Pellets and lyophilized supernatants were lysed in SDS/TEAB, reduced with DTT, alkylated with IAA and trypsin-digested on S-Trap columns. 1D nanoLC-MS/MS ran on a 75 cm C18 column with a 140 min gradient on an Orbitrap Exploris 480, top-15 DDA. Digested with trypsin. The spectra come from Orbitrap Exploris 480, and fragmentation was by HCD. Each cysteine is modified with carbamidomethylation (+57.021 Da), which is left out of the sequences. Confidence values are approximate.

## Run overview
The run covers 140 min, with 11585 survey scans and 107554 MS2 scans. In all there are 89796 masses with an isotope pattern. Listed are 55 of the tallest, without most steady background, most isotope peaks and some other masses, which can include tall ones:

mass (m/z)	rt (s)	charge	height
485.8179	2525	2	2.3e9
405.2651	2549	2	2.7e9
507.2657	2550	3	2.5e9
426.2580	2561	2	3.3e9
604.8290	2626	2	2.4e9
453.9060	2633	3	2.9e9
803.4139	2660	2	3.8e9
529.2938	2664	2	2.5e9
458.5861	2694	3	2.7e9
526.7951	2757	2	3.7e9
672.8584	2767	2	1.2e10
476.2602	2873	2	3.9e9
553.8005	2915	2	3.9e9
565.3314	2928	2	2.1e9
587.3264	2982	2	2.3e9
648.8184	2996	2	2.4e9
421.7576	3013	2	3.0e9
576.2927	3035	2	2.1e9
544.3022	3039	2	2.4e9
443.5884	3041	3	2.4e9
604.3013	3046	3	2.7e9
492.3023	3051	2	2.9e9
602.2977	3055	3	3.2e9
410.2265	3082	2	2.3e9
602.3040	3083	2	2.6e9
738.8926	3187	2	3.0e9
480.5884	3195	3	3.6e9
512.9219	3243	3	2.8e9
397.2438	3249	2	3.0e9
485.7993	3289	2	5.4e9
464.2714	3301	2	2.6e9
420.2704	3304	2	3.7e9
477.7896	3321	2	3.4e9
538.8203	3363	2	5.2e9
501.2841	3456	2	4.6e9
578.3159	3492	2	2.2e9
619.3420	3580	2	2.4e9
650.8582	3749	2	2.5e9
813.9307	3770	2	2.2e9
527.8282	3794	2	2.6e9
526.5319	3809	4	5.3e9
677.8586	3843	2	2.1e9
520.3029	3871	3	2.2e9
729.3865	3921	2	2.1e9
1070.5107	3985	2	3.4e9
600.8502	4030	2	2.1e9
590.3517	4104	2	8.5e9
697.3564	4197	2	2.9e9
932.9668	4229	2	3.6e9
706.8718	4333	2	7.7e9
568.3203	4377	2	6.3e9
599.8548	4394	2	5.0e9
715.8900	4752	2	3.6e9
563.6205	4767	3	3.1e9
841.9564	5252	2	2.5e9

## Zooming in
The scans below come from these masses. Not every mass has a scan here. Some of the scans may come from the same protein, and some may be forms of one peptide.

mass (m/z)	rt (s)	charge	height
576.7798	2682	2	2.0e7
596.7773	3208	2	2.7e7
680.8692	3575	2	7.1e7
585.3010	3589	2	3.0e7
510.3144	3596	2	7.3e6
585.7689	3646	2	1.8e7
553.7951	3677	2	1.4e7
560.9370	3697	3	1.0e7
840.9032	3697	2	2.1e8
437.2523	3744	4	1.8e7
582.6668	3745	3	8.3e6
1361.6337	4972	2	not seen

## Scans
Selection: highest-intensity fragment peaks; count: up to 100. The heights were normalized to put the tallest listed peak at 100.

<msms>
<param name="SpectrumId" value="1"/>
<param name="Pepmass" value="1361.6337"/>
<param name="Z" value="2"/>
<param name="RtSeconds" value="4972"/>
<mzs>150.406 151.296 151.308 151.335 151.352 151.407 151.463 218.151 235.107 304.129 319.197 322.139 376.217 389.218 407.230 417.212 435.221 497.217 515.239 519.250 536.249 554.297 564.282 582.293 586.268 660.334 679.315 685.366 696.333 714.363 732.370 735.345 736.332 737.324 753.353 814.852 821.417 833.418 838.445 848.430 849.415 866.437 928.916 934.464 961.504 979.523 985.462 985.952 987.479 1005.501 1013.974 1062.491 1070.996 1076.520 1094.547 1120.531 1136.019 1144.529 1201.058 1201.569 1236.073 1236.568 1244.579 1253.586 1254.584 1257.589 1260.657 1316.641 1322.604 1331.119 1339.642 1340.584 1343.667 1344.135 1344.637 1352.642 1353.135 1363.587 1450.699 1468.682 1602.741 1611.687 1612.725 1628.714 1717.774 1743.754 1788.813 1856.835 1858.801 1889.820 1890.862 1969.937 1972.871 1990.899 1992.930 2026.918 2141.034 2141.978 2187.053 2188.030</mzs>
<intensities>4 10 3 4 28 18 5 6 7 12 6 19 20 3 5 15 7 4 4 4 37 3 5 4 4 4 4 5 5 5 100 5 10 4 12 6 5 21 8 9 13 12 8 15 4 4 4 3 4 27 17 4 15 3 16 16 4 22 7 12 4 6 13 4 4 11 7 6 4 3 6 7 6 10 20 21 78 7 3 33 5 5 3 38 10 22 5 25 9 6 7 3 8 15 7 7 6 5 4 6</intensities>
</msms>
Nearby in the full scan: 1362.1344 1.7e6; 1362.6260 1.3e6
Peak annotations: 218.151 [y2 +AK]; 319.197 [y3 +T]; 376.217 [y4 +G]; 536.249 [y5 +C]; 732.370 [y7 +PV]; 833.418 [y8 +T]; 934.464 [y9 +T]; 1005.501 [y10 +A]; 1120.531 [y11 +D]; 1257.589 [y12 +H]; 1468.682 [y14 +PN]; 1628.714 [y15 +C]; 814.852 [y15(2+)]; 1743.754 [y16 +D]; 1856.835 [y17 +L]; 928.916 [y17(2+)]; 1969.937 [y18 +I]; 985.462 [y18(2+)]; 2026.918 [y19 +G]; 1013.974 [y19(2+)]; 1070.996 [y20(2+) +N]; 1144.529 [y21(2+) +F]; 1201.058 [y22(2+) +I]; 1244.579 [y23(2+) +S]; 235.107 [b2 +AY]; 322.139 [b3 +S]; 435.221 [b4 +I]; 582.293 [b5 +F]; 696.333 [b6 +N]; 753.353 [b7 +G]; 866.437 [b8 +I]; 979.523 [b9 +L]; 1094.547 [b10 +D]; 1254.584 [b11 +C]; 1602.741 [b14 +PNH]; 1717.774 [b15 +D]; 1788.813 [b16 +A]; 1889.820 [b17 +T]; 1990.899 [b18 +T]; 2187.053 [b20 +PV]; 714.363 [y7-H2O]; 987.479 [y10-H2O]; 1450.699 [y14-H2O]; 1611.687 [y15-NH3]; 1062.491 [y20-NH3(2+)]; 1136.019 [y21-NH3(2+)]; 1236.073 [y23-NH3(2+)]; 304.129 [b3-H2O]; 417.212 [b4-H2O]; 564.282 [b5-H2O]; 679.315 [b6-NH3]; 735.345 [b7-H2O]; 736.332 [b7-NH3]; 848.430 [b8-H2O]; 849.415 [b8-NH3]; 961.504 [b9-H2O]; 1076.520 [b10-H2O]; 1236.568 [b11-H2O]; 1972.871 [b18-H2O]; 407.230 [a4]; 554.297 [a5]; 838.445 [a8]; 1352.642 [p-H2O(2+)]; 1353.135 [p-NH3(2+)]; 586.268 [int. PVCGTA]; 1201.569 [y22(2+) M+1]
Peptide call: AYSIFNGILDCPNHDATTPVCGTAK
Probability: 0.99

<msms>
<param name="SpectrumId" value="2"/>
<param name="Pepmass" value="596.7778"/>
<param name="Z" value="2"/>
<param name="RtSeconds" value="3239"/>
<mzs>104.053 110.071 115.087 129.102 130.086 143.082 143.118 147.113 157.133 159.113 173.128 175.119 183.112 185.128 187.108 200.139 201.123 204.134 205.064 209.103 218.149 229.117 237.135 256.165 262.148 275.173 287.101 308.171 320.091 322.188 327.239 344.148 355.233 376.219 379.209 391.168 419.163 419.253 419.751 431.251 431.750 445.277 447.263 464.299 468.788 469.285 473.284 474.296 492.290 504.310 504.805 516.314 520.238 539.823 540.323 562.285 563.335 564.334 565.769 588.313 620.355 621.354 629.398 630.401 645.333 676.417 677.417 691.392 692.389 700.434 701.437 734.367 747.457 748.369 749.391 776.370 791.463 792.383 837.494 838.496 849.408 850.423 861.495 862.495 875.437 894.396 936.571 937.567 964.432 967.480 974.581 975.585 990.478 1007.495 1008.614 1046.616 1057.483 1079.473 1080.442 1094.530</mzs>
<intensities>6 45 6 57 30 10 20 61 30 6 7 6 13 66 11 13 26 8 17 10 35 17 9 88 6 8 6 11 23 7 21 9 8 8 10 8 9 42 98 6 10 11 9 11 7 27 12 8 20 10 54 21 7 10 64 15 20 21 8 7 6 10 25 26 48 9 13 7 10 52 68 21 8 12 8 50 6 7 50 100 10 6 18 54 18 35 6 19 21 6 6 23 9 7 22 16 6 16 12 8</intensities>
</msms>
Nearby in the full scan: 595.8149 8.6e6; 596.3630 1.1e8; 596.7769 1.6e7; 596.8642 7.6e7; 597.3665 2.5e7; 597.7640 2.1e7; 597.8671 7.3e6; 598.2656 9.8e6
Peak annotations: 147.113 [y1 +K]; 204.134 [y2 +G]; 275.173 [y3 +A]; 376.219 [y4 +T]; 447.263 [y5 +A]; 562.285 [y6 +D]; 748.369 [y7 +W]; 849.408 [y8 +T]; 964.432 [y9 +D]; 1079.473 [y10 +D]; 229.117 [b2 +LD]; 344.148 [b3 +D]; 129.102 [y1-H2O]; 130.086 [y1-NH3]; 187.108 [y2-NH3]; 201.123 [a2]
Peptide call: LDDTWDATAGK
Probability: 0.90
Apparently also in the isolation window: IAAVHAIANLAK [z=2] - 185.128 [b2]; 218.149 [y2]; 256.165 [b3]; 355.233 [b4]; 445.277 [y4]; 492.290 [b5]; 516.314 [y5]; 563.335 [b6]; 629.398 [y6]; 676.417 [b7]; 700.434 [y7]; 747.457 [b8]; 837.494 [y8]; 861.495 [b9]; 936.571 [y9]; 974.581 [b10]

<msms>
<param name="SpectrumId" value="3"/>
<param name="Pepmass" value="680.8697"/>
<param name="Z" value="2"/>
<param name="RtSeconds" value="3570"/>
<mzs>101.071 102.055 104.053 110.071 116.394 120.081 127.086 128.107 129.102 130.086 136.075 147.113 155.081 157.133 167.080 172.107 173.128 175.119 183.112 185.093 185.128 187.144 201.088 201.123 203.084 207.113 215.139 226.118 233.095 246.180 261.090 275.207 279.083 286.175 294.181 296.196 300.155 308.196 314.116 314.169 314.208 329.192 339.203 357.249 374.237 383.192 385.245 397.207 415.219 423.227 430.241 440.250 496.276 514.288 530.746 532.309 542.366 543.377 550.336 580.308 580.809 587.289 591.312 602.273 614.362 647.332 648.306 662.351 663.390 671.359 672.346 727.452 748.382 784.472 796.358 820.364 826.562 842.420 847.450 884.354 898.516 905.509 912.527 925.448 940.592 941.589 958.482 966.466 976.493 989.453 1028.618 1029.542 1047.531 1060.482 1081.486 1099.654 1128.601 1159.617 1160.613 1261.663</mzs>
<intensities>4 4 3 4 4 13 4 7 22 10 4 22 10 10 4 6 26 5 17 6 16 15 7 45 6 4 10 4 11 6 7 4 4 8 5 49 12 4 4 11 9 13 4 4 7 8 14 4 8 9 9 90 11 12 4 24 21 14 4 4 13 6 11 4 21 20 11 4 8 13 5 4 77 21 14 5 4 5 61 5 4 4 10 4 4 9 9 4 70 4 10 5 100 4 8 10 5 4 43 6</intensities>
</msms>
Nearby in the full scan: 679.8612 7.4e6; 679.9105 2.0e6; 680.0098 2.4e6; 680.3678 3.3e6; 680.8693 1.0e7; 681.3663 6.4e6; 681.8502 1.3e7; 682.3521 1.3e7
Peak annotations: 147.113 [y1 +K]; 246.180 [y2 +V]; 374.237 [y4 +GA]; 532.309 [y6 +GT]; 647.332 [y7 +D]; 748.382 [y8 +T]; 847.450 [y9 +V]; 976.493 [y10 +E]; 1047.531 [y11 +A]; 1160.613 [y12 +I]; 580.809 [y12(2+)]; 1261.663 [y13 +T]; 201.123 [b2 +VT]; 314.208 [b3 +I]; 385.245 [b4 +A]; 514.288 [b5 +E]; 129.102 [y1-H2O]; 130.086 [y1-NH3]; 415.219 [y9-H2O(2+)]; 958.482 [y10-H2O]; 183.112 [b2-H2O]; 296.196 [b3-H2O]; 496.276 [b5-H2O]; 173.128 [a2]; 357.249 [a4]; 157.133 [int. IA-CO]; 185.128 [int. IA]; 187.144 [int. TI-CO]; 201.088 [int. AE]; 215.139 [int. TI]; 286.175 [int. TIA]; 300.155 [int. AEV]; 314.169 [int. IAE]; 102.055 [E immonium]
Peptide call: VTIAEVTDGTGAVK
Probability: 0.99
Apparently also in the isolation window: FSSEQGIALTPGR [z=2] - 175.119 [y1]; 329.192 [y3]; 430.241 [y4]; 614.362 [y6]; 784.472 [y8]; 912.527 [y9]; 1128.601 [y11]

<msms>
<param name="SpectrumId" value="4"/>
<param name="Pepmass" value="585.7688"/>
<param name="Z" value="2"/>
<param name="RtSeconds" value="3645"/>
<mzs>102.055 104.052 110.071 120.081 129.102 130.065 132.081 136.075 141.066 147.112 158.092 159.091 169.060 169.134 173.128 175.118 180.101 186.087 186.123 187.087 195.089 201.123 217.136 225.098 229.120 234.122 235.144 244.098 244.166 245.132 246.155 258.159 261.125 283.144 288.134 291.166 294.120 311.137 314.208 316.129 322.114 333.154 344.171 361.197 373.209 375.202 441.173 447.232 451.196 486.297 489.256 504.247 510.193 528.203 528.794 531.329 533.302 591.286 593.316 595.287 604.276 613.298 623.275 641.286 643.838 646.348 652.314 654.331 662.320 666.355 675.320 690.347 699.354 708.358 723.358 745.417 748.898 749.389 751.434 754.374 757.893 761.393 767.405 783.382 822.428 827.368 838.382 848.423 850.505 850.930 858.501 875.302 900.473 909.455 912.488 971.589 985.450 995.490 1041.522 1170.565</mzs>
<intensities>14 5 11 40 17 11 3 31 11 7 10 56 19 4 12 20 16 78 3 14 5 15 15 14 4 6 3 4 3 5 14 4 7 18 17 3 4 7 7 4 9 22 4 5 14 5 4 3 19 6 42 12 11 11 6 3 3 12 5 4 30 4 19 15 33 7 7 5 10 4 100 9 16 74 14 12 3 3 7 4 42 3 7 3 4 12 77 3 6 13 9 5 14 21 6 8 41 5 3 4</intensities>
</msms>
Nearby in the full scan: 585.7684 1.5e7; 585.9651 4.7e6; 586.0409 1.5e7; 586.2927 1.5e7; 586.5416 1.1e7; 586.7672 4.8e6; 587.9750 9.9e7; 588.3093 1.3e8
Peak annotations: 175.118 [y1 +R]; 361.197 [y2 +W]; 489.256 [y4 +GA]; 675.320 [y6 +AD]; 838.382 [y7 +Y]; 985.450 [y8 +F]; 186.087 [b2 +AN]; 333.154 [b3 +F]; 344.171 [y2-NH3]; 169.060 [b2-NH3]; 316.129 [b3-NH3]; 158.092 [a2]; 283.144 [int. FY-CO]; 311.137 [int. FY]; 120.081 [F immonium]; 136.075 [Y immonium]; 159.091 [W immonium]
Peptide call: ANFYADGAWR
Probability: 0.99
Apparently also in the isolation window: SHSESIWVETERPISVEEAR [z=4] - 225.098 [b2]; 246.155 [y2]; 441.173 [b4]; 528.203 [b5]; 641.286 [b6]; 827.368 [b7]; 900.473 [y8]

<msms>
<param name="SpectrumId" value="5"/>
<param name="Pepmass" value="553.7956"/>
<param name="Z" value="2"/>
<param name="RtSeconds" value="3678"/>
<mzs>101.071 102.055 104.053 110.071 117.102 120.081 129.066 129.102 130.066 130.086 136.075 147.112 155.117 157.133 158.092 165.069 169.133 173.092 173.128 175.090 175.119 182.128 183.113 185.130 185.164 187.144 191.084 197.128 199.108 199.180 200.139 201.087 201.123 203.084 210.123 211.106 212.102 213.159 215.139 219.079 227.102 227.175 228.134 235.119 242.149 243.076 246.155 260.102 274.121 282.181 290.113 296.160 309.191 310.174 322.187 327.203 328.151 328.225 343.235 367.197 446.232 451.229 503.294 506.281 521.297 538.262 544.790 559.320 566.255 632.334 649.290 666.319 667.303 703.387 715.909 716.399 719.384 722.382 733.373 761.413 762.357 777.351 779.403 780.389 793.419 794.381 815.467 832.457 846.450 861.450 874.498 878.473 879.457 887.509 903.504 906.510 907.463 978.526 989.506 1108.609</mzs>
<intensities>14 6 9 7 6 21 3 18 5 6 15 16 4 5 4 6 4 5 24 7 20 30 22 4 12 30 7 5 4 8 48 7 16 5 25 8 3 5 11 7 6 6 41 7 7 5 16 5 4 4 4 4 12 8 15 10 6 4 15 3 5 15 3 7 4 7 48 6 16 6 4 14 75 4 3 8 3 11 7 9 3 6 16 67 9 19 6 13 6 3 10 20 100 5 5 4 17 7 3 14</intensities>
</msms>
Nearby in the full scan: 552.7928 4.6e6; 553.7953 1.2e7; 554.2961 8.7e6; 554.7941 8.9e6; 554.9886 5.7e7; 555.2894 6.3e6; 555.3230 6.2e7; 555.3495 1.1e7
Peak annotations: 175.119 [y1 +R]; 322.187 [y2 +F]; 451.229 [y3 +E]; 566.255 [y4 +D]; 667.303 [y5 +T]; 780.389 [y6 +I]; 879.457 [y7 +V]; 978.526 [y8 +V]; 228.134 [b2 +QV]; 327.203 [b3 +V]; 158.092 [y1-NH3]; 649.290 [y5-H2O]; 861.450 [y7-H2O]; 210.123 [b2-H2O]; 211.106 [b2-NH3]; 309.191 [b3-H2O]; 310.174 [b3-NH3]; 101.071 [a1]; 200.139 [a2]; 544.790 [p-H2O(2+)]; 185.164 [int. VI-CO]; 187.144 [int. IT-CO]; 197.128 [int. IT-H2O]; 213.159 [int. VI]; 215.139 [int. IT]; 102.055 [E immonium]; 120.081 [F immonium]
Peptide call: QVVITDEFR
Probability: 0.99
Apparently also in the isolation window: SLLQQTFDR [z=2] - 201.123 [b2]; 538.262 [y4]; 666.319 [y5]; 794.381 [y6]; 907.463 [y7]

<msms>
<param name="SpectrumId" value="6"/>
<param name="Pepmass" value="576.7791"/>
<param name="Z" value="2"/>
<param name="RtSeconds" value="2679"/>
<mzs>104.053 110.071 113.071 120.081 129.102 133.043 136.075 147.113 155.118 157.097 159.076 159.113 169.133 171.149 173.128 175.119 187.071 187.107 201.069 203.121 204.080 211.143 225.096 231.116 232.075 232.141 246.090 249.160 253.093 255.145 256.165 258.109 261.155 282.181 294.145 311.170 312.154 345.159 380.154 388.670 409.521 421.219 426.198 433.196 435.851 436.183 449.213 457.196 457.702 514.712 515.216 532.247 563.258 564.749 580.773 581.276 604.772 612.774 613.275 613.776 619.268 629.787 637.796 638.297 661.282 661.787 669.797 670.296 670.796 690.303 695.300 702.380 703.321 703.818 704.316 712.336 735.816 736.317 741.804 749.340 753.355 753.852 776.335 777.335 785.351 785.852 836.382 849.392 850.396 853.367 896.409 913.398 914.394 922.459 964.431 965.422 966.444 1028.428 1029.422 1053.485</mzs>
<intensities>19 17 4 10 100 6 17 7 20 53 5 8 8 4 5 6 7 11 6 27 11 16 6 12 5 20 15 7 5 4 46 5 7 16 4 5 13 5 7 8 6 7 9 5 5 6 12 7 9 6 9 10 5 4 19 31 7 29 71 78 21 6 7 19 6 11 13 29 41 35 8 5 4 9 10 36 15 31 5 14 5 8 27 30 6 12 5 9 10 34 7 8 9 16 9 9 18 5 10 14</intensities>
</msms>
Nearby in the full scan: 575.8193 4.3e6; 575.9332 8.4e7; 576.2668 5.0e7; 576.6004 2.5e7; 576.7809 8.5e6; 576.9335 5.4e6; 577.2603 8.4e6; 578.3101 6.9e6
Peak annotations: 147.113 [y1 +K]; 261.155 [y2 +N]; 619.268 [y6]; 690.303 [y7 +A]; 853.367 [y8 +Y]; 966.444 [y9 +L]; 1053.485 [y10 +S]; 187.107 [b2 +VS]; 129.102 [y1-H2O]; 282.181 [b3-H2O]; 159.113 [a2]; 136.075 [Y immonium]
Peptide call: VSLYAGEGDNK
Probability: 0.90
Apparently also in the isolation window: GVVMNPVDHPM(ox)GGGEGR [z=3] - 157.097 [b2]; 175.119 [y1]; 232.141 [y2]; 256.165 [b3]; 532.247 [y6]; 776.335 [y8]; 913.398 [y9]

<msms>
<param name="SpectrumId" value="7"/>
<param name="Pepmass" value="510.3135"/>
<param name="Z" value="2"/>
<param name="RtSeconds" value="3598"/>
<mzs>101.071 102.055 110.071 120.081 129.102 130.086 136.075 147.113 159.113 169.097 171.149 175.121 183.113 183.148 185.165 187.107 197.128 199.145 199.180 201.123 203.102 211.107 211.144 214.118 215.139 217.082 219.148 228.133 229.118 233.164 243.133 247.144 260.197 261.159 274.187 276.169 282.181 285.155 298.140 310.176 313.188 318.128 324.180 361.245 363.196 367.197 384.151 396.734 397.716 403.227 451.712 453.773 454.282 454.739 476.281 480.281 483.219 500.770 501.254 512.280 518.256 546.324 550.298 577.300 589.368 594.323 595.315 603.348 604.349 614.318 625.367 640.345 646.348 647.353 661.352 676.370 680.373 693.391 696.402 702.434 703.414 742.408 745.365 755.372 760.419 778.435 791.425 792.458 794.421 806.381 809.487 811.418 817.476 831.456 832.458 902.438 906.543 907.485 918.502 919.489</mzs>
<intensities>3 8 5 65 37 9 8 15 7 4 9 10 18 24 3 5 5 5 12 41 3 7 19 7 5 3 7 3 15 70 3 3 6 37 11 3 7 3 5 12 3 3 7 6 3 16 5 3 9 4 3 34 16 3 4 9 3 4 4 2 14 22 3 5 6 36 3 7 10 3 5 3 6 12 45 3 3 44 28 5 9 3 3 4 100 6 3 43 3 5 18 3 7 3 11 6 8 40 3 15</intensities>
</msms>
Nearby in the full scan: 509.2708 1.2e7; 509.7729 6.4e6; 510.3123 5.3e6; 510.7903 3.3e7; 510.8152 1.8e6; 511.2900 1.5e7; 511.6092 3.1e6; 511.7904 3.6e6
Peak annotations: 147.113 [y1 +K]; 260.197 [y2 +L]; 512.280 [y4 +DH]; 625.367 [y5 +L]; 313.188 [y5(2+)]; 696.402 [y6 +A]; 809.487 [y7 +I]; 906.543 [y8 +P]; 453.773 [y8(2+)]; 211.144 [b2 +LP]; 129.102 [y1-H2O]; 130.086 [y1-NH3]; 792.458 [y7-NH3]; 396.734 [y7-NH3(2+)]; 183.148 [a2]; 110.071 [H immonium]
Peptide call: LPIALDHLK
Probability: 0.99
Apparently also in the isolation window: IFVDGGATLK [z=2] - 261.159 [b2]; 361.245 [y3]; 546.324 [y6]; 661.352 [y7]; 760.419 [y8]; 907.485 [y9]

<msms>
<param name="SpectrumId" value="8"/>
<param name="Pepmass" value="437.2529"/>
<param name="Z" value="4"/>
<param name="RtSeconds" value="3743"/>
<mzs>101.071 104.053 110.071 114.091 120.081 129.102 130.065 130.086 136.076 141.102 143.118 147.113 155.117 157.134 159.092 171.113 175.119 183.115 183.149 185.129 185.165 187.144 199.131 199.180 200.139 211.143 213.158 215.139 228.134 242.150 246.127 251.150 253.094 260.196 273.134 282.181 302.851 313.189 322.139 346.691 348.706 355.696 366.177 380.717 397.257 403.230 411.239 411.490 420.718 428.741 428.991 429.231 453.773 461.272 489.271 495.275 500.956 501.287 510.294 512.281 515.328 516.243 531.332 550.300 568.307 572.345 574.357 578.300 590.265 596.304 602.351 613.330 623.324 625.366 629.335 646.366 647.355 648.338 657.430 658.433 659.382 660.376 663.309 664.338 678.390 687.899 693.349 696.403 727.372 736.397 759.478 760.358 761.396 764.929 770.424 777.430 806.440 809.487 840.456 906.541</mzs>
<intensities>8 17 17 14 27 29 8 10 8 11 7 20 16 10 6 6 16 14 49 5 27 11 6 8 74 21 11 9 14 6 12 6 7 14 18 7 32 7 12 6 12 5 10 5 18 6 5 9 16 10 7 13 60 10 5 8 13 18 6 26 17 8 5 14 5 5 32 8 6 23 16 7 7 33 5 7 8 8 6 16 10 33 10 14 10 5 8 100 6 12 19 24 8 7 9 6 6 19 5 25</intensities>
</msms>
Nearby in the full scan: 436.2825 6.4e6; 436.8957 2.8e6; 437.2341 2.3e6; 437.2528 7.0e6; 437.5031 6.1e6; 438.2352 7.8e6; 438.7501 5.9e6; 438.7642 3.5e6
Relative to scan 7, this peptide measures about 726.37 Da heavier. Shared peaks include that scan's y2, y4, y5, y5(2+), y6, y7, y8 and y8(2+).
Peak annotations: 147.113 [y1 +K]; 260.196 [y2 +L]; 397.257 [y3 +H]; 199.131 [y3(2+)]; 512.281 [y4 +D]; 625.366 [y5 +L]; 313.189 [y5(2+)]; 696.403 [y6 +A]; 348.706 [y6(2+)]; 809.487 [y7 +I]; 906.541 [y8 +P]; 453.773 [y8(2+)]; 302.851 [y8(3+)]; 574.357 [y10(2+) +KL]; 228.134 [b2 +NI]; 727.372 [b6]; 840.456 [b7 +L]; 129.102 [y1-H2O]; 130.086 [y1-NH3]; 678.390 [y6-H2O]; 200.139 [a2]; 282.181 [int. PIA]; 366.177 [int. LDH]; 510.294 [int. PIALD]; 647.355 [int. PIALDH]; 101.071 [Q immonium]; 110.071 [H immonium]
Peptide call: NIQQDKLPIALDHLK
Probability: 0.99
Apparently also in the isolation window: TREEFMNLIR [z=3] - 175.119 [y1]; 515.328 [y4]; 516.243 [b4]; 646.366 [y5]; 663.309 [b5]

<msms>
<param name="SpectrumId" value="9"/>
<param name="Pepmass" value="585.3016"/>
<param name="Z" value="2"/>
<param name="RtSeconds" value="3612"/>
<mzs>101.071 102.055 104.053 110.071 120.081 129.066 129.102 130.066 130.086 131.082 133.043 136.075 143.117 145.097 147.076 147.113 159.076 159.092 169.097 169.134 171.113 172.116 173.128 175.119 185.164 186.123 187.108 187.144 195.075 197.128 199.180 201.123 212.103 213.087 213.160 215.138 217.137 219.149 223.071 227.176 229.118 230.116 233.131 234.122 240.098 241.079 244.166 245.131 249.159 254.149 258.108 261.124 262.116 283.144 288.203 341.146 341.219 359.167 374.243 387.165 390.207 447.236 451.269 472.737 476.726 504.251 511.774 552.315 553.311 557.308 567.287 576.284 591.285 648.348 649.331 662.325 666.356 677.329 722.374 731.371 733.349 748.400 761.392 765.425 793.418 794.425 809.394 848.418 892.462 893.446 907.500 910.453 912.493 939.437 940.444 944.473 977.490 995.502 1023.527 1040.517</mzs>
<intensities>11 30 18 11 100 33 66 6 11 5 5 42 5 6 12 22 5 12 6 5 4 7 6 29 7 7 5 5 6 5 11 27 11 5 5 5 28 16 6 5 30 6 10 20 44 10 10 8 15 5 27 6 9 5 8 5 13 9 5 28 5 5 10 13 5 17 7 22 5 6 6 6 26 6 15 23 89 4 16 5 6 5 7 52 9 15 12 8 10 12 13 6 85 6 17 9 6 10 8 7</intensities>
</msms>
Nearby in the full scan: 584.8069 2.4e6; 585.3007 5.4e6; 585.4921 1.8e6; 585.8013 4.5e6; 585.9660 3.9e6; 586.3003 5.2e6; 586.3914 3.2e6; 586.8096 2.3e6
Peak annotations: 175.119 [y1 +R]; 288.203 [y2 +I]; 451.269 [y3 +Y]; 552.315 [y4 +T]; 666.356 [y5 +N]; 765.425 [y6 +V]; 912.493 [y7 +F]; 258.108 [b2 +EQ]; 648.348 [y5-H2O]; 649.331 [y5-NH3]; 748.400 [y6-NH3]; 1023.527 [y8-NH3]; 511.774 [y8-H2O(2+)]; 240.098 [b2-H2O]; 241.079 [b2-NH3]; 387.165 [b3-H2O]; 102.055 [a1]; 230.116 [a2]; 101.071 [Q immonium]; 120.081 [F immonium]; 136.075 [Y immonium]
Peptide call: EQFVNTYIR
Probability: 0.99
Apparently also in the isolation window: MLAGKPYFSVASGGGTGR [z=3] - 245.131 [b2]; 390.207 [y4]; 504.251 [y6]; 591.285 [y7]; 662.325 [y8]; 761.392 [y9]; 848.418 [y10]; 995.502 [b9]

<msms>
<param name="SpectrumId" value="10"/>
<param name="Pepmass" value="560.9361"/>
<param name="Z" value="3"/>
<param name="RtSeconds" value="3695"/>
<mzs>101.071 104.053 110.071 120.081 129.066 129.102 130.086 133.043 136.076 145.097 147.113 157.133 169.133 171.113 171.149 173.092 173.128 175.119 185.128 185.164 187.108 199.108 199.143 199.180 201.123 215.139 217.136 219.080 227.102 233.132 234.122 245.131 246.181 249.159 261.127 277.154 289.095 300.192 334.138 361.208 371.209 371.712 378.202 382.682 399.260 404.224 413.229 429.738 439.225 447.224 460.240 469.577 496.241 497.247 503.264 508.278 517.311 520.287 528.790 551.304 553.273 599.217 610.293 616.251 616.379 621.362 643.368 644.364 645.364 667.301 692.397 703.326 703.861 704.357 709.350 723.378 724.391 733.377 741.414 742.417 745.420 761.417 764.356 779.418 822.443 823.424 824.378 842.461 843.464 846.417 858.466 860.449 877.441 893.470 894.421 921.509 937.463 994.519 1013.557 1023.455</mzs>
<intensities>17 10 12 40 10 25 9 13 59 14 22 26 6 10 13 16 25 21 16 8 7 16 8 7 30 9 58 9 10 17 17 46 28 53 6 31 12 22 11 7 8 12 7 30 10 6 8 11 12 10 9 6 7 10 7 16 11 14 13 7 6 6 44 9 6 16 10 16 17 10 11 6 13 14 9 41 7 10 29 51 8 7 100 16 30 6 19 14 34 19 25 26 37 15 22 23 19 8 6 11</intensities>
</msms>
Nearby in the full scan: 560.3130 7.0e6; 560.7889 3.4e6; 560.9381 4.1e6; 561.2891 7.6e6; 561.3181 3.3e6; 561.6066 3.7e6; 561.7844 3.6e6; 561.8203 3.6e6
Peak annotations: 147.113 [y1 +K]; 246.181 [y2 +V]; 361.208 [y3 +D]; 508.278 [y4 +F]; 621.362 [y5 +I]; 692.397 [y6 +A]; 893.470 [y8 +NS]; 994.519 [y9 +T]; 129.066 [b2 +AG]; 289.095 [b3 +C]; 616.251 [b6 +VNN]; 129.102 [y1-H2O]; 130.086 [y1-NH3]; 761.417 [y7-H2O]; 101.071 [a2]; 120.081 [F immonium]; 133.043 [C(cam) immonium]
Peptide call: AGCVNNATNSAIFDVK
Probability: 0.90
Apparently also in the isolation window: SIVVLGSGAYR [z=2] - 175.119 [y1]; 201.123 [b2]; 300.192 [b3]; 399.260 [b4]; 553.273 [y5]; 610.293 [y6]; 723.378 [y7]; 822.443 [y8]; 921.509 [y9]

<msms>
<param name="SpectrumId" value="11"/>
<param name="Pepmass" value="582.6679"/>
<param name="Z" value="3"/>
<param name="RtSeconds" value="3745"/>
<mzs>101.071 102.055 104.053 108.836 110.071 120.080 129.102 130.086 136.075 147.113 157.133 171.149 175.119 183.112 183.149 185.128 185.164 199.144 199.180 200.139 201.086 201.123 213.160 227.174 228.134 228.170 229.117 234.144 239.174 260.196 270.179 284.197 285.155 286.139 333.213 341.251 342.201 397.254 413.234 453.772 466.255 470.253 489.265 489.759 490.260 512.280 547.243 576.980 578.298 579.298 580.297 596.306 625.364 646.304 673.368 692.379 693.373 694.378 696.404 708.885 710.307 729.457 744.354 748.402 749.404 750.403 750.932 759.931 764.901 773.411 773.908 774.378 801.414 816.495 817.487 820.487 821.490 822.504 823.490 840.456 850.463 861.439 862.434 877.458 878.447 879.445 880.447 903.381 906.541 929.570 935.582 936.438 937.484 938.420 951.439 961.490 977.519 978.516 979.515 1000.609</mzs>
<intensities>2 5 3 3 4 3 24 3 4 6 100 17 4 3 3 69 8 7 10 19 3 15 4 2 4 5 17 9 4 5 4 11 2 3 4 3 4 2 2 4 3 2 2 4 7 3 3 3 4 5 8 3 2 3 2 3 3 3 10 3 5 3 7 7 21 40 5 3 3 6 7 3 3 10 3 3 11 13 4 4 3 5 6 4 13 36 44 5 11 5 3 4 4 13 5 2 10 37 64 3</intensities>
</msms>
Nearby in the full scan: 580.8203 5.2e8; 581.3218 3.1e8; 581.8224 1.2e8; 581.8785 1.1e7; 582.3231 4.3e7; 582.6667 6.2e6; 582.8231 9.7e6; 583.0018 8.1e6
Same neutral mass as scan 8, at another charge and at about the same time. The peaks in common include that scan's y1, y2, y3, y4, y5, y6, y8 and y8(2+).
Peak annotations: 147.113 [y1 +K]; 260.196 [y2 +L]; 397.254 [y3 +H]; 512.280 [y4 +D]; 625.364 [y5 +L]; 696.404 [y6 +A]; 906.541 [y8 +PI]; 453.772 [y8(2+)]; 759.931 [y13(2+)]; 228.134 [b2 +NI]; 840.456 [b7]; 129.102 [y1-H2O]; 130.086 [y1-NH3]; 750.932 [y13-H2O(2+)]; 200.139 [a2]; 101.071 [Q immonium]; 110.071 [H immonium]
Peptide call: NIQQDKLPIALDHLK
Probability: 0.90

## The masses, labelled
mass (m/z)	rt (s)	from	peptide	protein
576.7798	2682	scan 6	VSLYAGEGDNK	Uncharacterized protein (A0A3E4KTU7)
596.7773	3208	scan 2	LDDTWDATAGK	Uncharacterized protein (A0A3E4KTU7)
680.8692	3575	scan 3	VTIAEVTDGTGAVK	Uncharacterized protein (A0A3E4KTU7)
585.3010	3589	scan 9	EQFVNTYIR	Uncharacterized protein (A0A3E4KTU7)
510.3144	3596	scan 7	LPIALDHLK	Uncharacterized protein (A0A3E4KTU7)
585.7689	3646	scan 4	ANFYADGAWR	Uncharacterized protein (A0A3E4KTU7)
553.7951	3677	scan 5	QVVITDEFR	Uncharacterized protein (A0A3E4KTU7)
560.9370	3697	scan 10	AGCVNNATNSAIFDVK	Uncharacterized protein (A0A3E4KTU7)
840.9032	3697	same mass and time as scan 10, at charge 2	AGCVNNATNSAIFDVK	Uncharacterized protein (A0A3E4KTU7)
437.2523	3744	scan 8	NIQQDKLPIALDHLK	Uncharacterized protein (A0A3E4KTU7)
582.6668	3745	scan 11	NIQQDKLPIALDHLK	Uncharacterized protein (A0A3E4KTU7)
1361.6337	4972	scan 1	AYSIFNGILDCPNHDATTPVCGTAK	Uncharacterized protein (A0A3E4KTU7)

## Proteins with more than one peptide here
- Scans 1, 2, 3, 4, 5, 6, 7, 8, 9, 10 and 11: 10 peptides of Uncharacterized protein (DWZ95_11715, A0A3E4KTU7, Bacteroides intestinalis). These scans cover residues 541-551, 566-580, 613-621, 701-709, 788-811, 816-826, 844-868 and 872-887 of its 1072 residues.